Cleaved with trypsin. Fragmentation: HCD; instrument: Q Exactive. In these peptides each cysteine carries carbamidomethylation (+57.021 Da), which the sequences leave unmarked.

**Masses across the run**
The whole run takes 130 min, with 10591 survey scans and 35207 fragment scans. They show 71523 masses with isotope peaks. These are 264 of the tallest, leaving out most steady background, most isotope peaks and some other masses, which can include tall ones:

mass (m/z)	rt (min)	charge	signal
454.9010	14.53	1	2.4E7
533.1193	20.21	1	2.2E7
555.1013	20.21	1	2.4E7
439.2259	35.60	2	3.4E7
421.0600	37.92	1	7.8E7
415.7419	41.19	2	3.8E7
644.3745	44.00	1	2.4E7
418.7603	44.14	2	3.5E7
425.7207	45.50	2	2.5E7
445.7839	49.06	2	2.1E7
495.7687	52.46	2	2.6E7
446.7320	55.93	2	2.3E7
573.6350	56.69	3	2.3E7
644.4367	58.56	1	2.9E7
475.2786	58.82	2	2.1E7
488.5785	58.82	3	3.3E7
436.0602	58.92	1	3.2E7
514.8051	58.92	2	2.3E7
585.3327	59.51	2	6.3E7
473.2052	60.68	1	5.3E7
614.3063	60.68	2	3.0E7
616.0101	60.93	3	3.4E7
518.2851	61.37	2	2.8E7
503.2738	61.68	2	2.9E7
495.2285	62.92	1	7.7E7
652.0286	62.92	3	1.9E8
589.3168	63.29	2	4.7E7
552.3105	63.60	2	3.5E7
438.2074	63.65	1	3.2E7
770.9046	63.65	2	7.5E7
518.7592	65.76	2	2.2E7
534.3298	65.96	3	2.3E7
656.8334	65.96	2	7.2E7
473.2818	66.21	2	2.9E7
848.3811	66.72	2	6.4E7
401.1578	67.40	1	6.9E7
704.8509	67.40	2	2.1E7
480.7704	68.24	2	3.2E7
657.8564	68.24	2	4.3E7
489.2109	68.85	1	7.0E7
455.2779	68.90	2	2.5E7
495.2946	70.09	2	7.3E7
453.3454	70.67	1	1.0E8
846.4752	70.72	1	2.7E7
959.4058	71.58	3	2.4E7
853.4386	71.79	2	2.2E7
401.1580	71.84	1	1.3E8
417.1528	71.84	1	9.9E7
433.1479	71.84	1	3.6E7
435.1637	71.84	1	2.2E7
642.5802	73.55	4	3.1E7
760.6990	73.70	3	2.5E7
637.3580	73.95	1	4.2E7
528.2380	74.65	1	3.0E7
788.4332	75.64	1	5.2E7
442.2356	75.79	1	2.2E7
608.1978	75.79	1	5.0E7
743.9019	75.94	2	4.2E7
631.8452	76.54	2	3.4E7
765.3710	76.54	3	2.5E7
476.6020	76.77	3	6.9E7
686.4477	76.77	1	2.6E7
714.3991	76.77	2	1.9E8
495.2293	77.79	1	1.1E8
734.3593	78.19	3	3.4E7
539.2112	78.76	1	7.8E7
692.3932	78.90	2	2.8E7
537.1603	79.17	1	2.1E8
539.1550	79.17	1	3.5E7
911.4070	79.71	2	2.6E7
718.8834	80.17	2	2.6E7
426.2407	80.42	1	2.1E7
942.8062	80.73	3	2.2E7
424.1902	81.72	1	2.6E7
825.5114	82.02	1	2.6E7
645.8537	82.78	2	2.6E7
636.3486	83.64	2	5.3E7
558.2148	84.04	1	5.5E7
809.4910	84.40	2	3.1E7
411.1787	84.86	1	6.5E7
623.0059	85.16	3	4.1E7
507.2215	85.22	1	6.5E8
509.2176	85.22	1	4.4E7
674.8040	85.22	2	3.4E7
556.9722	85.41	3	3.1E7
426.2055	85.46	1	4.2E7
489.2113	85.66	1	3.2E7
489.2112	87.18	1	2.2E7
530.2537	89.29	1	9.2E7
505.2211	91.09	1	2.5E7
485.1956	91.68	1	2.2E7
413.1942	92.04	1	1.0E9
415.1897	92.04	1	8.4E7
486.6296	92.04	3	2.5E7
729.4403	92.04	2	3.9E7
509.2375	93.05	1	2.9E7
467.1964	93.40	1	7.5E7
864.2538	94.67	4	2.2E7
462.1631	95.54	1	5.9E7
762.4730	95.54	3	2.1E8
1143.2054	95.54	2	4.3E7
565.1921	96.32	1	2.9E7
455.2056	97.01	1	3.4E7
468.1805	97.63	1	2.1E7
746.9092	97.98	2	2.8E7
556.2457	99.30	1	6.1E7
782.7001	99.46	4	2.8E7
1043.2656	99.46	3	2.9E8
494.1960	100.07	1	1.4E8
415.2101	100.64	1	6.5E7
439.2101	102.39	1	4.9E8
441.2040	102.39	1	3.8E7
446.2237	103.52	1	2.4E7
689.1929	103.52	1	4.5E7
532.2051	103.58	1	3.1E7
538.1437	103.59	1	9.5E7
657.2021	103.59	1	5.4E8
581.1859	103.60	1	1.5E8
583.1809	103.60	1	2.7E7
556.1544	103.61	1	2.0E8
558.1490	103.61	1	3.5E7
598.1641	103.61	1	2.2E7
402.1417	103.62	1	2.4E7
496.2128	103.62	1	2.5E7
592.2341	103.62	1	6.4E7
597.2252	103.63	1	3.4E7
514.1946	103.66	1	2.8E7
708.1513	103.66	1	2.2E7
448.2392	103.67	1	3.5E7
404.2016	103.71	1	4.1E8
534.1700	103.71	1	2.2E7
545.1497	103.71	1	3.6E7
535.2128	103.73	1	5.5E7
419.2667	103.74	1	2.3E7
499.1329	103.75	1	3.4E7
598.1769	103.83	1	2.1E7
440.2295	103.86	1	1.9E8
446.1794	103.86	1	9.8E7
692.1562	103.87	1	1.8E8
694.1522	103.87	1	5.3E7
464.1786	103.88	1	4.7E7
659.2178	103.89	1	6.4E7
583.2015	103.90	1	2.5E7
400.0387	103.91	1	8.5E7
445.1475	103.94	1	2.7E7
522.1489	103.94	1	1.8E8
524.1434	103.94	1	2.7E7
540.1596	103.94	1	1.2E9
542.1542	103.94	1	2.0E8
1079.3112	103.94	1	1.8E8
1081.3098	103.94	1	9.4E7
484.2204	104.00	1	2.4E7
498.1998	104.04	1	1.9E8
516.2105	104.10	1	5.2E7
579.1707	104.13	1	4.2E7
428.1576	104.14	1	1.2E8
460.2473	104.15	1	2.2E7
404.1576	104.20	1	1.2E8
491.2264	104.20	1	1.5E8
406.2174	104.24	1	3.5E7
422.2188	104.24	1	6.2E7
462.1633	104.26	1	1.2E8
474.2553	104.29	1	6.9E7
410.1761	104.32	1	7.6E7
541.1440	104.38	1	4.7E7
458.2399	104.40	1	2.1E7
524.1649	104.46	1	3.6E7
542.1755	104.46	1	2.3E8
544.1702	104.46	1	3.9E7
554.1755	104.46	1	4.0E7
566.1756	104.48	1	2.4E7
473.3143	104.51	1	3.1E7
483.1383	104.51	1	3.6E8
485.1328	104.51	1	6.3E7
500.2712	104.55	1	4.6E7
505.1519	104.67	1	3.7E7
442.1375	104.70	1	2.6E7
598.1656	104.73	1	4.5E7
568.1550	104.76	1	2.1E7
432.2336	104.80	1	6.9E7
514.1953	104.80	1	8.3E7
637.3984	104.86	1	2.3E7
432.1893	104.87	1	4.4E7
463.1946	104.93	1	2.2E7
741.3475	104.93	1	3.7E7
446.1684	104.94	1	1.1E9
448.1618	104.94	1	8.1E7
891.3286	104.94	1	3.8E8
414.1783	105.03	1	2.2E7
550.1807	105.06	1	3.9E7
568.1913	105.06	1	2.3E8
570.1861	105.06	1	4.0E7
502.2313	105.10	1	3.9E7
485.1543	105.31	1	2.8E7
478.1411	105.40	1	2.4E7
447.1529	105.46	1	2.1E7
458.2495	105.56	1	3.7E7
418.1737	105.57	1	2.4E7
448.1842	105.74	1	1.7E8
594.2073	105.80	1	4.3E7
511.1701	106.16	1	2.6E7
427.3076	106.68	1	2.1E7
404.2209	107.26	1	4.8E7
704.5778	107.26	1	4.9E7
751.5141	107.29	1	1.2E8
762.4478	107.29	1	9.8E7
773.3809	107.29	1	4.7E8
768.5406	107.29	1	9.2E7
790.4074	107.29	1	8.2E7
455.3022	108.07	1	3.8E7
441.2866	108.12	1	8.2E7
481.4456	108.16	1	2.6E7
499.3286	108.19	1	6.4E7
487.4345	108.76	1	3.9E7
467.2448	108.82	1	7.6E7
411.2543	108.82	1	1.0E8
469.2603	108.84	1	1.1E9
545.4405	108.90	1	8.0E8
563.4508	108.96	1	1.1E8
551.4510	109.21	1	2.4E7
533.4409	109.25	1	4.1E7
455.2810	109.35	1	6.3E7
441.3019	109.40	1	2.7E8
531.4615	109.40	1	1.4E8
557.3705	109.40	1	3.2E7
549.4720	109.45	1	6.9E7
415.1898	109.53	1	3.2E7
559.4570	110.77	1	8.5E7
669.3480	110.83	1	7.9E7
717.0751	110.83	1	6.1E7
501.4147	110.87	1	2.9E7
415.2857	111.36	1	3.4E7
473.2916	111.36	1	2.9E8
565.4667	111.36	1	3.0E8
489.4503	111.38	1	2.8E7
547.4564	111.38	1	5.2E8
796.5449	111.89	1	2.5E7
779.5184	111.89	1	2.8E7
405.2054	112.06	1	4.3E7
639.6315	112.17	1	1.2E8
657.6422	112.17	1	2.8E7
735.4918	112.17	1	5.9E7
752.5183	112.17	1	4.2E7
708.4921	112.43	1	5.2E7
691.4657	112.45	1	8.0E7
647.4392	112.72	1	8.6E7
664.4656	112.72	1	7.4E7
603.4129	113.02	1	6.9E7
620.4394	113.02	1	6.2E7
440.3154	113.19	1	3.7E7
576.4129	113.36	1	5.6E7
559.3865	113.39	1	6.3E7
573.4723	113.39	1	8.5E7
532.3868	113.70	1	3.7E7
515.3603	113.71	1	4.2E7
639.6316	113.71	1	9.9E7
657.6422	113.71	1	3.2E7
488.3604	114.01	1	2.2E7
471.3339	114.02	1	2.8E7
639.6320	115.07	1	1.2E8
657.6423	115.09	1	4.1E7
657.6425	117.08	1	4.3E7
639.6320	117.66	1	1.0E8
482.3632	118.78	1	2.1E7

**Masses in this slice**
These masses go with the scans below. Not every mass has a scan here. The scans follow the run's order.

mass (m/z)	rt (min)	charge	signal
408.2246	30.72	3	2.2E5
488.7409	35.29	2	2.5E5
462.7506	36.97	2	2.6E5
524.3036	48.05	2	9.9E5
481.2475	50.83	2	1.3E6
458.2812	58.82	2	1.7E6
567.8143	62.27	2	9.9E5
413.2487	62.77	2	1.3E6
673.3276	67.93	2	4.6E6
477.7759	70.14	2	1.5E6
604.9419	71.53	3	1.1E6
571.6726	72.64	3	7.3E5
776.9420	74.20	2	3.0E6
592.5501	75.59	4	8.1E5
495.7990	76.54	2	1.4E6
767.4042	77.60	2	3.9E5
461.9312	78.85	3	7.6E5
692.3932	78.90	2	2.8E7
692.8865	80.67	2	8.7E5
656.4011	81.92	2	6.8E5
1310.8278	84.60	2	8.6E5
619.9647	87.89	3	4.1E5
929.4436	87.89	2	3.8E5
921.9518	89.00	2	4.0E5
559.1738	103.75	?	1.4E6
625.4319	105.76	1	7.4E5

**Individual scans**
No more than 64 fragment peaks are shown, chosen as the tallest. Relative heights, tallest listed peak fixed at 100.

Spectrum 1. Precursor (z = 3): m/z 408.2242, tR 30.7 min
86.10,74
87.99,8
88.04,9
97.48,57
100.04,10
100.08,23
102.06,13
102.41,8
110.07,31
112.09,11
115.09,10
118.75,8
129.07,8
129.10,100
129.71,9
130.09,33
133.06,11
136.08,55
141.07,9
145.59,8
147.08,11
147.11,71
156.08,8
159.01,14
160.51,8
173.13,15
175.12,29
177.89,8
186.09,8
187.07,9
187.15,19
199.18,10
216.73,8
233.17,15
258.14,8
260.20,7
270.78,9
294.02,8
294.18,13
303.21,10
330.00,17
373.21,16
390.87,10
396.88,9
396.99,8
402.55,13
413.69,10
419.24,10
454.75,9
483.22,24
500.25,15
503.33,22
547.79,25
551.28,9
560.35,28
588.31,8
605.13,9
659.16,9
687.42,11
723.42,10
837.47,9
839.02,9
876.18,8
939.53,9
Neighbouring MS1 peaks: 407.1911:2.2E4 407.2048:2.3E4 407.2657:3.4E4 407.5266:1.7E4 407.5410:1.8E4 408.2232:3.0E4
Labelled peaks: imm L/I 86.10, imm E 102.06, imm R-NH3 112.09, imm Y 136.08, y1 175.12, internal GSL 258.14, y2 303.21, prec-NH3^3 402.55, y7^2 419.24, y8^2 454.75, b5-NH3 483.22, b5 500.25, y4 503.33, y10^2 547.79, y5 560.35, y6 723.42, y7 837.47
What it could be:
1. KGEANYGSLKR [99%]

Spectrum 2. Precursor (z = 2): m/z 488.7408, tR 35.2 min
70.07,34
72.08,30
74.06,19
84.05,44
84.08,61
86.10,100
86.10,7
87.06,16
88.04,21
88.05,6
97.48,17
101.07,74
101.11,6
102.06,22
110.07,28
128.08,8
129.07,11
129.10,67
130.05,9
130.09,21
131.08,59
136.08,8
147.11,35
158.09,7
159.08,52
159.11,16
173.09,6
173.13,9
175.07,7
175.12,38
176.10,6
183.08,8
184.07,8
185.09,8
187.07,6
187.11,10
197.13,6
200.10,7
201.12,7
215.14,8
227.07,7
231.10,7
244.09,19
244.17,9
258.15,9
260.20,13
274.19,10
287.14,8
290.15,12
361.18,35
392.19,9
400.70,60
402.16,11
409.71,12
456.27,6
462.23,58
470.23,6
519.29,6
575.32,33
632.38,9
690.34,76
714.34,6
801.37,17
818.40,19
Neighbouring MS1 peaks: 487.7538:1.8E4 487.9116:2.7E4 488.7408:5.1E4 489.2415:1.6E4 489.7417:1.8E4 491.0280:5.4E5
Labelled peaks: imm T 74.06, imm Q-NH3 84.05, imm L/I 86.10, imm D 88.04, imm Q 101.07, a2 131.08, y1-NH3 158.09, b2 159.08, internal TA 173.09, y1 175.12, internal AD 187.07, internal LT-H2O 197.13, internal AQ 200.10, internal LT 215.14, internal QD 244.09, b3 287.14, y2 290.15, y3 361.18, y7-H2O^2 400.70, b4 402.16, y7^2 409.71, y4 462.23, y5 575.32, y6 690.34, y7-NH3 801.37, y7 818.40
What it could be:
1. SAQDLTADR [99%]

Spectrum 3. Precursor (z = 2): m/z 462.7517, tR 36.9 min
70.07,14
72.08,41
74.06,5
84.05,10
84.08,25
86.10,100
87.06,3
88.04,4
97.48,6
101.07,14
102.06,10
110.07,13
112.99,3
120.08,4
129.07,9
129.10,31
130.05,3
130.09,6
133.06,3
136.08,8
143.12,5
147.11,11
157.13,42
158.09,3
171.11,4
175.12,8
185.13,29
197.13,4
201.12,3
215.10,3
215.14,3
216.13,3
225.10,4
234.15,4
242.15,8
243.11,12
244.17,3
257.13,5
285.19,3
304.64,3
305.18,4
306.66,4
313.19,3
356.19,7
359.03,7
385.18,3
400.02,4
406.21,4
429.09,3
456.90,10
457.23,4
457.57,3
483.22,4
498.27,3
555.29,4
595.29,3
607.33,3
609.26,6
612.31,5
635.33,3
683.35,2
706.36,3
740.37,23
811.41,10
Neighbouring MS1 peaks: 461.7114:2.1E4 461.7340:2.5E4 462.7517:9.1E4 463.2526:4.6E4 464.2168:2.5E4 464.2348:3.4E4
Labelled peaks: imm Q-NH3 84.05, imm L/I 86.10, y1-H2O 88.04, imm Q 101.07, imm H 110.07, internal AG 129.07, a2 157.13, b2 185.13, y2-H2O 225.10, b3 242.15, y2 243.11, internal QQ 257.13, a4 285.19, y5^2 306.66, b4 313.19, y3 356.19, internal GAQQ 385.18, y8^2 406.21, y5-NH3 595.29, y5 612.31, y6 683.35, y7 740.37, y8 811.41
What it could be:
1. LAGAQQIHS [99%]

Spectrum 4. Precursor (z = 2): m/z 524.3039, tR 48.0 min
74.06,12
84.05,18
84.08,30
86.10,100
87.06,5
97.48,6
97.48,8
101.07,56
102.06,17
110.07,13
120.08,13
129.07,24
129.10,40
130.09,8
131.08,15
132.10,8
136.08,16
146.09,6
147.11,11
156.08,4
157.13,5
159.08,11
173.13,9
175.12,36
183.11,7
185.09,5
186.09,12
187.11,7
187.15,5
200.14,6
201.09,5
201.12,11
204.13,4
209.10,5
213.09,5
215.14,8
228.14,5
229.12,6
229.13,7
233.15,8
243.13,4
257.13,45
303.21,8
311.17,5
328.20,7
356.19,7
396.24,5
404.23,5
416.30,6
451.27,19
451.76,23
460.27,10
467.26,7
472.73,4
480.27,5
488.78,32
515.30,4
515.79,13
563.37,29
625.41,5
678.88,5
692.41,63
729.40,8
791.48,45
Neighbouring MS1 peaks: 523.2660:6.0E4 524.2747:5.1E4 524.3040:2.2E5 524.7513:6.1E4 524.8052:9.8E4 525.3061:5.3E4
Labelled peaks: imm E-H2O 84.05, imm K-NH3 84.08, imm L/I 86.10, a2 101.07, imm E 102.06, imm F 120.08, b2 129.07, y1 175.12, internal GQ 186.09, internal QV-CO 200.14, internal VE-CO 201.12, internal QV 228.14, internal VE 229.12, a3 229.13, b3 257.13, y2 303.21, a4 328.20, b4 356.19, y6^2 396.24, y3 416.30, y7-H2O^2 451.27, y7-NH3^2 451.76, y7^2 460.27, y8-NH3^2 480.27, y8^2 488.78, prec-H2O^2 515.30, prec-NH3^2 515.79, y4 563.37, y5 692.41, y6 791.48
What it could be:
1. AGQVEFLKR [99%]

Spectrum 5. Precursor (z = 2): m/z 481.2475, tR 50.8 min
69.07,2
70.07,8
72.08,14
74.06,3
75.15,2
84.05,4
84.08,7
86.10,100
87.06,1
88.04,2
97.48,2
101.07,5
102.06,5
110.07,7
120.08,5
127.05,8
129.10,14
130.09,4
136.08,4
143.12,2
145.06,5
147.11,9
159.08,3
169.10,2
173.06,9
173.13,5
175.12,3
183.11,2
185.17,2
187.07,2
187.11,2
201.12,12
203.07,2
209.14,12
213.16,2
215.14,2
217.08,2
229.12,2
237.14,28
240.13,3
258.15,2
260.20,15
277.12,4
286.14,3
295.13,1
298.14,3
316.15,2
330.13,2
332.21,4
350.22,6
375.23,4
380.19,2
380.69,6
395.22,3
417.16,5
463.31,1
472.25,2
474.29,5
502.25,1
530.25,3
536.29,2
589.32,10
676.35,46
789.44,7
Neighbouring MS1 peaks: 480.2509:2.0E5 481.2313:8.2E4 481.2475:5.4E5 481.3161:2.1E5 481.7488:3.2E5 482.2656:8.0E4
Labelled peaks: imm V 72.08, imm K-NH3 84.08, imm L/I 86.10, imm D 88.04, y1-H2O 129.10, y1-NH3 130.09, a2 145.06, y1 147.11, b2 173.06, internal IS-CO 173.13, internal IS-H2O 183.11, internal IS 201.12, internal SD 203.07, internal DI 229.12, a3 258.15, y2 260.20, b3 286.14, internal DIS-H2O 298.14, internal DIS 316.15, internal DVD 330.13, y3 375.23, y7^2 395.22, internal SDVD 417.16, y4 474.29, y5 589.32, y6 676.35, y7 789.44
What it could be:
1. GDISDVDLK [99%]

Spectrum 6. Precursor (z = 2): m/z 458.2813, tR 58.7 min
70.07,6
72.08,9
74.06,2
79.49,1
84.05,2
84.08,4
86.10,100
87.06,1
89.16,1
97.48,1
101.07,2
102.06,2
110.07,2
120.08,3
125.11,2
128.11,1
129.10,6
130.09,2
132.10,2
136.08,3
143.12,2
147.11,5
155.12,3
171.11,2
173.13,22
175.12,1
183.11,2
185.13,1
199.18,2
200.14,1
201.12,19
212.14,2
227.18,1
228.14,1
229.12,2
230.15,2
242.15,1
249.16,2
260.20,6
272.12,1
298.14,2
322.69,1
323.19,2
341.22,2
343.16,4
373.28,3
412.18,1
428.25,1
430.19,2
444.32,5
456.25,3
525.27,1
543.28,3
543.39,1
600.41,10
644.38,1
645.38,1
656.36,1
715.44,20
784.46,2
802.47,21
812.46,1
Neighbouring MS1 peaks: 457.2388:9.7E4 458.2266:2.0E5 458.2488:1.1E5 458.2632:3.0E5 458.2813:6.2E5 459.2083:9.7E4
Labelled peaks: imm V 72.08, imm K-NH3 84.08, imm L/I 86.10, y1-H2O 129.10, y1-NH3 130.09, internal VA-CO 143.12, y1 147.11, internal VA 171.11, a2 173.13, b2-H2O 183.11, internal AI 185.13, internal IL-CO 199.18, b2 201.12, internal IL 227.18, internal GVA 228.14, y2 260.20, internal DGV 272.12, b3-H2O 298.14, internal GVAI 341.22, internal DGVA 343.16, y3 373.28, y4 444.32, b6-H2O 525.27, b6 543.28, y5 543.39, y6 600.41, b7 656.36, y7 715.44, y8-H2O 784.46, y8 802.47
What it could be:
1. LSDGVAILK [99%]

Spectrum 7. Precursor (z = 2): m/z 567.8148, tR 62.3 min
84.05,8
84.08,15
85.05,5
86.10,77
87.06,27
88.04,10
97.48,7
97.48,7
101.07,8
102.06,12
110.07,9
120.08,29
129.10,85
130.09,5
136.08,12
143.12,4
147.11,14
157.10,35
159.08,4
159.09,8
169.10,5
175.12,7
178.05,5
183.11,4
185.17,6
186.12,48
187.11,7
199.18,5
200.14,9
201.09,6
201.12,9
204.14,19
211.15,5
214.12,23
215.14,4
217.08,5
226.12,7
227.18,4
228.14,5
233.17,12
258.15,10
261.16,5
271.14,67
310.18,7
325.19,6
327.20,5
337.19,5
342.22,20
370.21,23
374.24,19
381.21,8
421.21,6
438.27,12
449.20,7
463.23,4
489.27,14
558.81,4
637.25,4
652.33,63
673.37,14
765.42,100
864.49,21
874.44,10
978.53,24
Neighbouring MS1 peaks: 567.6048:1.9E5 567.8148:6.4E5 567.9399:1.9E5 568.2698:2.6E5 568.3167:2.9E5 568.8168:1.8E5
Labelled peaks: imm K-NH3 84.08, imm L/I 86.10, imm N 87.06, imm D 88.04, a2 129.10, y1-NH3 130.09, imm Y 136.08, y1 147.11, b2 157.10, y2-H2O 186.12, y2-NH3 187.11, y2 204.14, internal VN 214.12, internal GIG 228.14, b3 271.14, internal NVI 327.20, a4 342.22, b4 370.21, y4 374.24, internal IYDG 449.20, y5 489.27, prec-H2O^2 558.81, y6 652.33, y7 765.42, y8 864.49, y9 978.53
What it could be:
1. GVNVIYDGIGK [99%]

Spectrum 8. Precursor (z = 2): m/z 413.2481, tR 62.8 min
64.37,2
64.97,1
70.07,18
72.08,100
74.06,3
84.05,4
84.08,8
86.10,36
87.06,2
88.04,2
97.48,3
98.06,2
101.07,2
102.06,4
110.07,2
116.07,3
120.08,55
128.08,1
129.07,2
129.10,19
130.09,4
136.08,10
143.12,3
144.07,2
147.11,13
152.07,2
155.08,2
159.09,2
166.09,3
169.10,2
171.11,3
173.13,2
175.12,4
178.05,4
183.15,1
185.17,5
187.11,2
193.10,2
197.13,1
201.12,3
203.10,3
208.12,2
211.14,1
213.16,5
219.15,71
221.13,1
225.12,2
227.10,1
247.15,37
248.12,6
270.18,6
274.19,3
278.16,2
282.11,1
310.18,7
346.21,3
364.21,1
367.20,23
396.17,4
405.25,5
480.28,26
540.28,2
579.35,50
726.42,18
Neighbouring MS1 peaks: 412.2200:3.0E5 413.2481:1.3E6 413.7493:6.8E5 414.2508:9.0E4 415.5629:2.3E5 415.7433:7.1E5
Labelled peaks: imm V 72.08, imm K-NH3 84.08, imm L/I 86.10, imm F 120.08, y1-H2O 129.10, y1-NH3 130.09, imm Y 136.08, internal IG-CO 143.12, y1 147.11, internal IG 171.11, internal VI-CO 185.17, internal VI 213.16, a2 219.15, b2 247.15, internal VIG 270.18, y2 310.18, b3 346.21, y3 367.20, y4 480.28, y5 579.35, y6 726.42
What it could be:
1. VFVIGYK [99%]

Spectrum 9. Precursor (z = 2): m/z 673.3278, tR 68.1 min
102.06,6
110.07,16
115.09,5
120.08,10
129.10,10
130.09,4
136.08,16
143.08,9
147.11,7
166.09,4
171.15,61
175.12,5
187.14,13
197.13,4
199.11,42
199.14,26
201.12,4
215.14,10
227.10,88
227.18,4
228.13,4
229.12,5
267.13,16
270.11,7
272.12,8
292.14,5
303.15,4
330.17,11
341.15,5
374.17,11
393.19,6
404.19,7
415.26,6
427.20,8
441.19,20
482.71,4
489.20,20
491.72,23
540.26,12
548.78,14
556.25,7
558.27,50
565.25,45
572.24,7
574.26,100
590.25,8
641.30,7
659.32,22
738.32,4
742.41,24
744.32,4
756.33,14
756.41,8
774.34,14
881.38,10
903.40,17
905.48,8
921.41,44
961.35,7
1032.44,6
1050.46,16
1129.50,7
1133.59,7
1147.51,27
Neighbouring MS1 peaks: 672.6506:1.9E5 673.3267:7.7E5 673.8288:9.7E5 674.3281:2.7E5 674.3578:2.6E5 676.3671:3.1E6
Labelled peaks: imm E 102.06, imm H 110.07, imm F 120.08, y1 166.09, a2 171.15, internal VP 197.13, internal TP 199.11, b2 199.14, internal PE 227.10, y2 267.13, internal PGH 292.14, internal PEF 374.17, internal TPGH 393.19, y3 404.19, internal PEFD 489.20, b10^2 540.26, y5 558.27, y10-H2O^2 565.25, y10^2 574.26, internal PEFDT 590.25, y6-H2O 641.30, y6 659.32, y7-H2O 756.33, y7 774.34, y8-H2O 903.40, y8 921.41, y9-H2O 1032.44, y9 1050.46, y10-H2O 1129.50, y10 1147.51
What it could be:
1. VVPEFDTPGHTF [99%]

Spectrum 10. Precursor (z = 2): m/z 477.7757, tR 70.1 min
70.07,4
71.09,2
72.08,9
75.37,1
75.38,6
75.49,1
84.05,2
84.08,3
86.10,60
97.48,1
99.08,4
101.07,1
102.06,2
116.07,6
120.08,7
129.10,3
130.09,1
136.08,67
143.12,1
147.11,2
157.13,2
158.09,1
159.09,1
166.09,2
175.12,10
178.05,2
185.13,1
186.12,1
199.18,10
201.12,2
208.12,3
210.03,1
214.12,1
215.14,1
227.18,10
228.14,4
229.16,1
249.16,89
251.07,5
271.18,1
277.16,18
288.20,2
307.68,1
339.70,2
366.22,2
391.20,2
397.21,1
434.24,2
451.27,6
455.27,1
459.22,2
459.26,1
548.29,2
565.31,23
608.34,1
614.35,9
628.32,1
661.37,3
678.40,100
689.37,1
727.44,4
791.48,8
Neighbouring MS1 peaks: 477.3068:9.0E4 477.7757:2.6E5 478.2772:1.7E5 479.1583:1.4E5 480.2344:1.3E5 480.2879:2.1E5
Labelled peaks: imm L/I 86.10, imm Y 136.08, y1-NH3 158.09, y1 175.12, internal IL-CO 199.18, internal IL 227.18, internal LN 228.14, a2 249.16, y2-NH3 271.18, b2 277.16, y2 288.20, y5^2 339.70, internal LNY 391.20, y3-NH3 434.24, y3 451.27, y4-NH3 548.29, y4 565.31, y5-NH3 661.37, y5 678.40, y6 791.48
What it could be:
1. YILNYLR [99%]

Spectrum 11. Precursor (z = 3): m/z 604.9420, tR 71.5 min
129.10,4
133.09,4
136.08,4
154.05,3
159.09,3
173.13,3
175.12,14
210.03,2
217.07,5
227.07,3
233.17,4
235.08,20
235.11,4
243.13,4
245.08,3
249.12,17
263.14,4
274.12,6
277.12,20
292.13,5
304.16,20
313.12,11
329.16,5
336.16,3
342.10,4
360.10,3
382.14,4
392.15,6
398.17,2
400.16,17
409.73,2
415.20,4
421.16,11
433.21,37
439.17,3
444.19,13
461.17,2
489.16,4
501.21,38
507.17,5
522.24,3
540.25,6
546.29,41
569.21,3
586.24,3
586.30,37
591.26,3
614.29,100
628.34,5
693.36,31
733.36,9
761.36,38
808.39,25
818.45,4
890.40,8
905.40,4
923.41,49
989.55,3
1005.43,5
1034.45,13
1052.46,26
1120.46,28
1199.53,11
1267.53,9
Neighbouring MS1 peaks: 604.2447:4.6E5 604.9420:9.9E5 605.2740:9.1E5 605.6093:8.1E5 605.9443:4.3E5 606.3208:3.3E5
Labelled peaks: y1 175.12, internal ED-H2O 227.07, internal IE 243.13, internal ED 245.08, internal FE-CO 249.12, internal FE 277.12, y2 304.16, b3 329.16, internal EDD-H2O 342.10, internal EDD 360.10, internal FED 392.15, y3-H2O 415.20, y3 433.21, b4 444.19, b5 501.21, internal FEDD 507.17, y4 546.29, a6 586.30, y9-H2O^2 591.26, b6 614.29, y5 693.36, a7 733.36, b7 761.36, y6 808.39, b8 890.40, y7-H2O 905.40, y7 923.41, b9 1005.43, y8-H2O 1034.45, y8 1052.46, b10 1120.46, y9 1199.53, b11 1267.53
What it could be:
1. RGDDGIFEDDFIEER [99%]

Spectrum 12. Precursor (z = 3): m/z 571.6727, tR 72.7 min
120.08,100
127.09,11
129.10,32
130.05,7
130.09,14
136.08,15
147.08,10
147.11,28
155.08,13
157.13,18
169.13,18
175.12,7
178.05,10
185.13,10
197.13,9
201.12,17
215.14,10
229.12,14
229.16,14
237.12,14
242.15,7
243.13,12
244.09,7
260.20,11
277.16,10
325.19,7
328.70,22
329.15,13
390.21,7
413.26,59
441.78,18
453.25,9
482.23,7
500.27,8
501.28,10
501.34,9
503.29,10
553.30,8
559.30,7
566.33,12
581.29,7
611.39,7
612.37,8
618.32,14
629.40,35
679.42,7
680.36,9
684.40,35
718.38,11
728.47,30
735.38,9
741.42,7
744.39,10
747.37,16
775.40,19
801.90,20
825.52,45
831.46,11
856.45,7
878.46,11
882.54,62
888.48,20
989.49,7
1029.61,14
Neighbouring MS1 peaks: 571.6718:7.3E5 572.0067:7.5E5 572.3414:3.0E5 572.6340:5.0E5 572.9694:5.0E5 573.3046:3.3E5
Labelled peaks: imm F 120.08, internal GP-CO 127.09, y1-H2O 129.10, y1-NH3 130.09, y1 147.11, internal GP 155.08, a2 157.13, internal PV-CO 169.13, b2 185.13, internal PV 197.13, internal EI-CO 215.14, internal QI 242.15, internal EI 243.13, y2 260.20, b5-H2O^2 277.16, internal PVQ 325.19, y7^2 413.26, y8^2 441.78, internal PVQQ 453.25, internal KEEI 500.27, y4 501.34, b5-H2O 553.30, internal PVQQI 566.33, y5-NH3 612.37, y5 629.40, internal PVQQII 679.42, b6 684.40, y6 728.47, y7 825.52, b7 831.46, y8 882.54, b8 888.48, y9 1029.61
What it could be:
1. IAKEEIFGPVQQIIK [99%]

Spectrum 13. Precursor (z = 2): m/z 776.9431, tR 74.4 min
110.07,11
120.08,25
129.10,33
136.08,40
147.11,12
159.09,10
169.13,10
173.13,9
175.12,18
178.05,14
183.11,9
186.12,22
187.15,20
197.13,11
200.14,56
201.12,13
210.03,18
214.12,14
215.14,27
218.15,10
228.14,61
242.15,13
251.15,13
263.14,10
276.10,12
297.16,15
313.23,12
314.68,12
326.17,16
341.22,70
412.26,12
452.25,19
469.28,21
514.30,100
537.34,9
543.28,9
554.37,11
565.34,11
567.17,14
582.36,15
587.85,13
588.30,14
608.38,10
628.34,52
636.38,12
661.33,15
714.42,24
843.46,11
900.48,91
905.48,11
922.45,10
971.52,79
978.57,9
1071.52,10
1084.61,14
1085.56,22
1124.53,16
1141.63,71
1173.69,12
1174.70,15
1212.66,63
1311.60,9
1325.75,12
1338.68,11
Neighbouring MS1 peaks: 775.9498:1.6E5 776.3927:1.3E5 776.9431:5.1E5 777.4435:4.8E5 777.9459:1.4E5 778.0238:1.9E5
Labelled peaks: y1-H2O 129.10, y1 147.11, a2 200.14, y2-NH3 201.12, y2 218.15, b2 228.14, internal LAG 242.15, internal PAQ 297.16, a3 313.23, b3 341.22, b4 412.26, b5-NH3 452.25, b5 469.28, y5 514.30, a6 554.37, b6-NH3 565.34, b6 582.36, b7-NH3 636.38, y7 714.42, y8 843.46, y9 900.48, y10 971.52, y11 1084.61, y12 1141.63, y13 1212.66, y14 1325.75
What it could be:
1. NLLAGLAGESLPAQAK [99%]

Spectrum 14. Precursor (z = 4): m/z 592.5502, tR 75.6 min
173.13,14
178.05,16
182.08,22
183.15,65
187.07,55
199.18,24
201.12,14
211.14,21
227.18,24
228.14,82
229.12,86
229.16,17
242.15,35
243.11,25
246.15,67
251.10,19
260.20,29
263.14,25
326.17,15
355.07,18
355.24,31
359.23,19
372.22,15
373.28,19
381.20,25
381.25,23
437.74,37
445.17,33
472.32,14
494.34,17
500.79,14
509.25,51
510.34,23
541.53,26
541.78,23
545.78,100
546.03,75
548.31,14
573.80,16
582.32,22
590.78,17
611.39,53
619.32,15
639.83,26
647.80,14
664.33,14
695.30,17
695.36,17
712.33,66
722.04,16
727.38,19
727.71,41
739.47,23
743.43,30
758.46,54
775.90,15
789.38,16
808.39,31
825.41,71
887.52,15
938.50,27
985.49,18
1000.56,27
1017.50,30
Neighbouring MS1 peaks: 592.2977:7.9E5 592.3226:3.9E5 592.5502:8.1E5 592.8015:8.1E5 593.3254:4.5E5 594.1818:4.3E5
Labelled peaks: b2 187.07, y2 260.20, y3 373.28, y8^2 500.79, y4 510.34, y18^4 545.78, y18^4 13C 546.03, y9-NH3^2 573.80, y9^2 582.32, y5 611.39, y10^2 639.83, y18^3 727.38, y18^3 13C 727.71, y6 758.46, y16^2 985.49, y8 1000.56
What it could be:
1. DAPIDKDGYLDYNQFTHILK picked at isotope +1 [99%]

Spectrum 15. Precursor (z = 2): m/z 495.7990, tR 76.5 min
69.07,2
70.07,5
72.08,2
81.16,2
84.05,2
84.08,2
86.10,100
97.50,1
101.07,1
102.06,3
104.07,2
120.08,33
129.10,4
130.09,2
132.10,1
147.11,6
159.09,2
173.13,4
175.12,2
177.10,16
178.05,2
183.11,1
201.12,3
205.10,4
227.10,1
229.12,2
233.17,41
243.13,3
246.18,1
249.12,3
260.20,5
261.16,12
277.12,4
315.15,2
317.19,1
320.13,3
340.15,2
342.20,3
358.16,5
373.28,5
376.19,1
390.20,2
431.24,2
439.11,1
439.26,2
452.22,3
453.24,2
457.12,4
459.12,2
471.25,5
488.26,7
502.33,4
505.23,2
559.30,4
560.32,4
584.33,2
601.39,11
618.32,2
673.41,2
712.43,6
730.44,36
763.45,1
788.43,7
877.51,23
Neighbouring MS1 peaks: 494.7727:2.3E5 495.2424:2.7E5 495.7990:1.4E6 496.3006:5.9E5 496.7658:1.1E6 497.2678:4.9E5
Labelled peaks: imm V 72.08, imm E-H2O 84.05, imm K-NH3 84.08, imm L/I 86.10, imm E 102.06, imm F 120.08, y1-H2O 129.10, y1-NH3 130.09, y1 147.11, internal EV-CO 201.12, internal EV 229.12, a2 233.17, internal EL 243.13, internal FE-CO 249.12, y2 260.20, b2 261.16, internal FE 277.12, internal EVE-H2O 340.15, internal VEL 342.20, internal EVE 358.16, y3 373.28, internal FEV 376.19, b3 390.20, y7^2 439.26, internal EVEL 471.25, y4 502.33, internal FEVE 505.23, y5 601.39, b5 618.32, y6-H2O 712.43, y6 730.44, y7 877.51
What it could be:
1. IFEVELLK [99%]

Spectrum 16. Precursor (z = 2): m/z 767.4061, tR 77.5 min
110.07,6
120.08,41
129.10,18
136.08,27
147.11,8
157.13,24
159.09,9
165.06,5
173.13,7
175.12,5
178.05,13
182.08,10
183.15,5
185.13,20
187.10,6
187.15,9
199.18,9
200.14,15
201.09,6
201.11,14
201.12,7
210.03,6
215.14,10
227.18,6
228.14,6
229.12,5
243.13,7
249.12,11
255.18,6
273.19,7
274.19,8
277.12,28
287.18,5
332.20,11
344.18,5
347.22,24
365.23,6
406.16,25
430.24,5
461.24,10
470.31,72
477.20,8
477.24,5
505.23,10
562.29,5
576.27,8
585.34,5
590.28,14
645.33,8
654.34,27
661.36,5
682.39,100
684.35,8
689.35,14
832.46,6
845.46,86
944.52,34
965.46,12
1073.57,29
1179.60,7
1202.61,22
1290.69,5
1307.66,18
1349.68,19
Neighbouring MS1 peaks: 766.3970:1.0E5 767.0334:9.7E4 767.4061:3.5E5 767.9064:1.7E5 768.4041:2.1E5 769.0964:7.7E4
Labelled peaks: imm F 120.08, imm Y 136.08, a2 157.13, b2 185.13, internal EV-CO 201.12, internal EV 229.12, internal FE-CO 249.12, y2 274.19, internal FE 277.12, b3 332.20, internal FEE 406.16, b4 461.24, y4 470.31, internal FEEV 505.23, a5 562.29, y5 585.34, b5 590.28, a6 661.36, y6 682.39, b6 689.35, y7 845.46, y8 944.52, y9 1073.57, y10 1202.61, y11 1349.68
What it could be:
1. AIFEEVYPDPVRV [99%]

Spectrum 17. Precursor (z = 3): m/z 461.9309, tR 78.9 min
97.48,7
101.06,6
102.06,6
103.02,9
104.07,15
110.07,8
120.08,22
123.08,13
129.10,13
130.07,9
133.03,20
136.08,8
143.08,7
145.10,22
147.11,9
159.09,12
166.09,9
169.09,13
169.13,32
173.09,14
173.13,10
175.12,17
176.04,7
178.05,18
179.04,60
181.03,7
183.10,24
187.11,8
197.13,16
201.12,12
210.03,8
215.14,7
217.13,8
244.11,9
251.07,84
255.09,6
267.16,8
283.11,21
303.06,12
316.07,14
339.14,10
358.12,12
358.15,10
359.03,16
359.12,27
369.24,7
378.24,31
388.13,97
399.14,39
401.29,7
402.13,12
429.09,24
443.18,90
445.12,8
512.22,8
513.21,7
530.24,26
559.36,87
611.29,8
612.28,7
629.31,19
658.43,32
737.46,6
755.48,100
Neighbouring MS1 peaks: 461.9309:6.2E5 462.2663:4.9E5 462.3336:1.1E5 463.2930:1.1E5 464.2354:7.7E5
Labelled peaks: a2 145.10, imm W 159.09, b2 173.09, y1 175.12, internal GWN 358.15, y7-H2O^2 369.24, y7^2 378.24, y3 401.29, b5-H2O 512.22, b5-NH3 513.21, b5 530.24, y5 559.36, b6-H2O 611.29, b6-NH3 612.28, b6 629.31, y6 658.43, y7-H2O 737.46, y7 755.48
What it could be:
1. TAGWNVPVGTLLR [99%]

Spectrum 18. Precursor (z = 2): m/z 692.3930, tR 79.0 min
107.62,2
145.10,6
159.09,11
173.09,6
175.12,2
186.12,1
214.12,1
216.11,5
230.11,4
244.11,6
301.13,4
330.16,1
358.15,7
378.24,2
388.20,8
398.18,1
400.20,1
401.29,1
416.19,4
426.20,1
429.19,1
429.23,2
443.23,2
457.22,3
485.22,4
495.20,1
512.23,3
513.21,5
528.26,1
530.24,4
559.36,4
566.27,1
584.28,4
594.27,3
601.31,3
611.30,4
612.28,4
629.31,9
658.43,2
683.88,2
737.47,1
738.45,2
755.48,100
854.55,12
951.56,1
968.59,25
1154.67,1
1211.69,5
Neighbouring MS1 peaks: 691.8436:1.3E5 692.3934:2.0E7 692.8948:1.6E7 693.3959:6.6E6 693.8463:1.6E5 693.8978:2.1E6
Same neutral mass as scan 17, at another charge and at about the same time. The peaks in common include scan 17's b5, b6, y1, y3, y5, y6, y7 and y7^2.
Labelled peaks: a2 145.10, imm W 159.09, b2 173.09, y1 175.12, internal NV-CO 186.12, internal NV 214.12, internal GW-CO 216.11, b3 230.11, internal GW 244.11, internal WN 301.13, internal GWN 358.15, y7^2 378.24, a4 388.20, b4-H2O 398.18, internal WNV 400.20, y3 401.29, b4 416.19, internal AGWN 429.19, internal GWNV 457.22, b5-H2O 512.23, b5-NH3 513.21, b5 530.24, y5 559.36, a6 601.31, b6-H2O 611.30, b6-NH3 612.28, b6 629.31, y6 658.43, prec-NH3^2 683.88, y7-H2O 737.47, y7-NH3 738.45, y7 755.48, y8 854.55, y9-NH3 951.56, y9 968.59, y10 1154.67, y11 1211.69
What it could be:
1. TAGWNVPVGTLLR [99%]

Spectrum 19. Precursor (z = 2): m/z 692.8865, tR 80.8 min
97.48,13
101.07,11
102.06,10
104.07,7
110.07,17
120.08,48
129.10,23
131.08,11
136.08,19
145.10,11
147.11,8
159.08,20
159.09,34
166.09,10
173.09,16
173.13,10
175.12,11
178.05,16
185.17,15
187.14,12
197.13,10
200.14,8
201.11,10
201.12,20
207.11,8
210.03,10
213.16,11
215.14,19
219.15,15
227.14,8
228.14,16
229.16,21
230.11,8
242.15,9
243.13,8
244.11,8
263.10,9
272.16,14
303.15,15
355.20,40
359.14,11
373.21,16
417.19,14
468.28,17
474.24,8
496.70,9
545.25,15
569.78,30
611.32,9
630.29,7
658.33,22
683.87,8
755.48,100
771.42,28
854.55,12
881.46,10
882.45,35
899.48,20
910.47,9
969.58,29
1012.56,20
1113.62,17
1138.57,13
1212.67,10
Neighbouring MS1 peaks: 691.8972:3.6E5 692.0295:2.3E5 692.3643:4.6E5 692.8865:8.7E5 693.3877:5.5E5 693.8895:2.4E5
Relative to scan 18, the neutral mass is about 0.99 Da heavier. The peaks in common include that scan's b2, b3, y1, y7 and y8. Shifted by that mass: scan 18's b6 to 630.29, y9 to 969.58, y11 to 1212.67.
Labelled peaks: a2 145.10, imm W 159.09, b2 173.09, y1 175.12, b3 230.11, internal GTL 272.16, internal PVGT 355.20, internal GWN(+0.98) 359.14, internal PVGTL 468.28, b6 630.29, y7 755.48, y8 854.55, y9 969.58, y11 1212.67
What it could be:
1. TAGWN(+0.98)VPVGTLLR [99%]

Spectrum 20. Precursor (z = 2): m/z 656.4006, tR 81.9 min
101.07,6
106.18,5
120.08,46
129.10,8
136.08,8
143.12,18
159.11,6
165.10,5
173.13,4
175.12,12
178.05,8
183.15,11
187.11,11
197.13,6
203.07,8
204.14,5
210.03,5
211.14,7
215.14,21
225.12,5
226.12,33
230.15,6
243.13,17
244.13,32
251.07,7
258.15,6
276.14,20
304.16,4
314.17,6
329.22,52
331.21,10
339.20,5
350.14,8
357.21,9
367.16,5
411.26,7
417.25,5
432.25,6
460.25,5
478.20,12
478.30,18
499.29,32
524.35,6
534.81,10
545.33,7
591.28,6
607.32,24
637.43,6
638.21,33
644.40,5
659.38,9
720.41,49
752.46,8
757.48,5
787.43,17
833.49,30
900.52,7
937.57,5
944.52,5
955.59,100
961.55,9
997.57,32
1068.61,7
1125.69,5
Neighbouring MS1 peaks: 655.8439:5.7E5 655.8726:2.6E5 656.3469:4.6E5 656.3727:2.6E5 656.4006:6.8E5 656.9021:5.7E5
Labelled peaks: y1-H2O 129.10, a2 159.11, b2 187.11, y2 204.14, b3-H2O 226.12, b3 244.13, internal SGI 258.15, a4 329.22, b4-H2O 339.20, b4 357.21, internal PTLV 411.26, y4 432.25, y9^2 478.30, internal PTLVL 524.35, y5 545.33, internal PTLVLL 637.43, y6 644.40, y7 757.48, y9-H2O 937.57, y9 955.59, y11 1125.69
What it could be:
1. VSGIPTLVLLDGK [99%]

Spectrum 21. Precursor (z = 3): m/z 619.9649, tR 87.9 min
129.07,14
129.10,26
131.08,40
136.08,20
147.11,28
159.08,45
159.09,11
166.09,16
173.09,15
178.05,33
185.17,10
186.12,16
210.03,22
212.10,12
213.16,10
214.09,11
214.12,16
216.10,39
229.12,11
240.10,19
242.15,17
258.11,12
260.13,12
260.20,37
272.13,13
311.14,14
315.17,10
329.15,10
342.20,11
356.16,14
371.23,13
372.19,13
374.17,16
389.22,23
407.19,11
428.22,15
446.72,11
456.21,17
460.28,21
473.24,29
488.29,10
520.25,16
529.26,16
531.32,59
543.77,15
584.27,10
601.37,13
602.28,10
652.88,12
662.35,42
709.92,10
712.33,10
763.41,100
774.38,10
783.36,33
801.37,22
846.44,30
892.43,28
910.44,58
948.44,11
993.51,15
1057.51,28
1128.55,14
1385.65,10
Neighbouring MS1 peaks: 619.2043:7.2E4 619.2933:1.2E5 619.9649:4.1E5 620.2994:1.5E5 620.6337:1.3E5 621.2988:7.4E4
Labelled peaks: y1-H2O 129.10, a2 131.08, y1 147.11, b2 159.08, internal AT 173.09, internal NV-CO 186.12, internal NV 214.12, internal TN 216.10, internal VE 229.12, internal EQ-H2O 240.10, internal EQ 258.11, b3 260.13, y2 260.20, internal AAE 272.13, internal EQA-H2O 311.14, internal TNV 315.17, internal EQA 329.15, b4-H2O 356.16, y3-H2O 371.23, b4 374.17, internal VEQA 428.22, y8-H2O^2 446.72, b5-NH3 456.21, y4 460.28, b5 473.24, y9-H2O^2 520.25, y9^2 529.26, y5 531.32, b6-H2O 584.27, b6 602.28, y6 662.35, b7-H2O 712.33, y7 763.41, b8-H2O 783.36, b8 801.37, y8-CH4SO 846.44, y8-H2O 892.43, y8 910.44, b9 948.44, y9-CH4SO 993.51, y9 1057.51, y10 1128.55, y12 1385.65
What it could be:
1. SATNVEQAFM(+15.99)TMAAEIK [99%]

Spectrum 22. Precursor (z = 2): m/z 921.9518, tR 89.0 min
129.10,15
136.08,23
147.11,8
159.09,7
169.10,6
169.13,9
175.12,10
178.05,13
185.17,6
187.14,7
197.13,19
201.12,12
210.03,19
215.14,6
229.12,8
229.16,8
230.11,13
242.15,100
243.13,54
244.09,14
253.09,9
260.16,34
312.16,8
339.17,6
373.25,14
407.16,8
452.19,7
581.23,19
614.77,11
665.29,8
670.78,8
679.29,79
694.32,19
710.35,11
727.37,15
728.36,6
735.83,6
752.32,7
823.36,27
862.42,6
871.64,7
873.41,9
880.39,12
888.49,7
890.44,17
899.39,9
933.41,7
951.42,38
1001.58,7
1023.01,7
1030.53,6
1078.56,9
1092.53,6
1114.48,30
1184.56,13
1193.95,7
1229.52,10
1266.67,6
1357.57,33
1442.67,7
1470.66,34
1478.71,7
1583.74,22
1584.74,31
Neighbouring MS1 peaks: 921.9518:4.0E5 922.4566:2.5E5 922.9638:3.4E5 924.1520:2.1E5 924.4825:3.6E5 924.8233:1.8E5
Labelled peaks: imm Y 136.08, y2-H2O 242.15, y2-NH3 243.13, internal NE 244.09, b2 253.09, y2 260.16, y3 373.25, internal YNE 407.16, b4 452.19, b5 581.23, b11^2 614.77, b12-NH3^2 670.78, b12^2 679.29, b6 694.32, b13^2 735.83, b7 823.36, b8 880.39, b9-H2O 933.41, b9 951.42, b10 1114.48, b12 1357.57, a13 1442.67, b13 1470.66, b14 1583.74, b14 13C 1584.74
What it could be:
1. DHQAELEGAYNELLQL [99%]

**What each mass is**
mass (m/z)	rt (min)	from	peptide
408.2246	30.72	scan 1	KGEANYGSLKR
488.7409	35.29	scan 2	SAQDLTADR
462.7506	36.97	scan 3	LAGAQQIHS
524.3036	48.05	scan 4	AGQVEFLKR
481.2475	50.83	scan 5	GDISDVDLK
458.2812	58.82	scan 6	LSDGVAILK
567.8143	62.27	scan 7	GVNVIYDGIGK
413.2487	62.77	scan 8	VFVIGYK
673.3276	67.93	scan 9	VVPEFDTPGHTF
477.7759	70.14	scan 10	YILNYLR
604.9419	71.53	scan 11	RGDDGIFEDDFIEER
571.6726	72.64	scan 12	IAKEEIFGPVQQIIK
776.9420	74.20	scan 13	NLLAGLAGESLPAQAK
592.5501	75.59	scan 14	DAPIDKDGYLDYNQFTHILK picked at isotope +1
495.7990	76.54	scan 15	IFEVELLK
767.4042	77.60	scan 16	AIFEEVYPDPVRV
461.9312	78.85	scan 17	TAGWNVPVGTLLR
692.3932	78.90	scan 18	TAGWNVPVGTLLR
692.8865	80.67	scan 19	TAGWN(+0.98)VPVGTLLR
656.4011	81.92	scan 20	VSGIPTLVLLDGK
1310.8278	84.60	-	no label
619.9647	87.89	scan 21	SATNVEQAFM(+15.99)TMAAEIK
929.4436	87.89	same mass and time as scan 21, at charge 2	SATNVEQAFM(+15.99)TMAAEIK
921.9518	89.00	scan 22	DHQAELEGAYNELLQL
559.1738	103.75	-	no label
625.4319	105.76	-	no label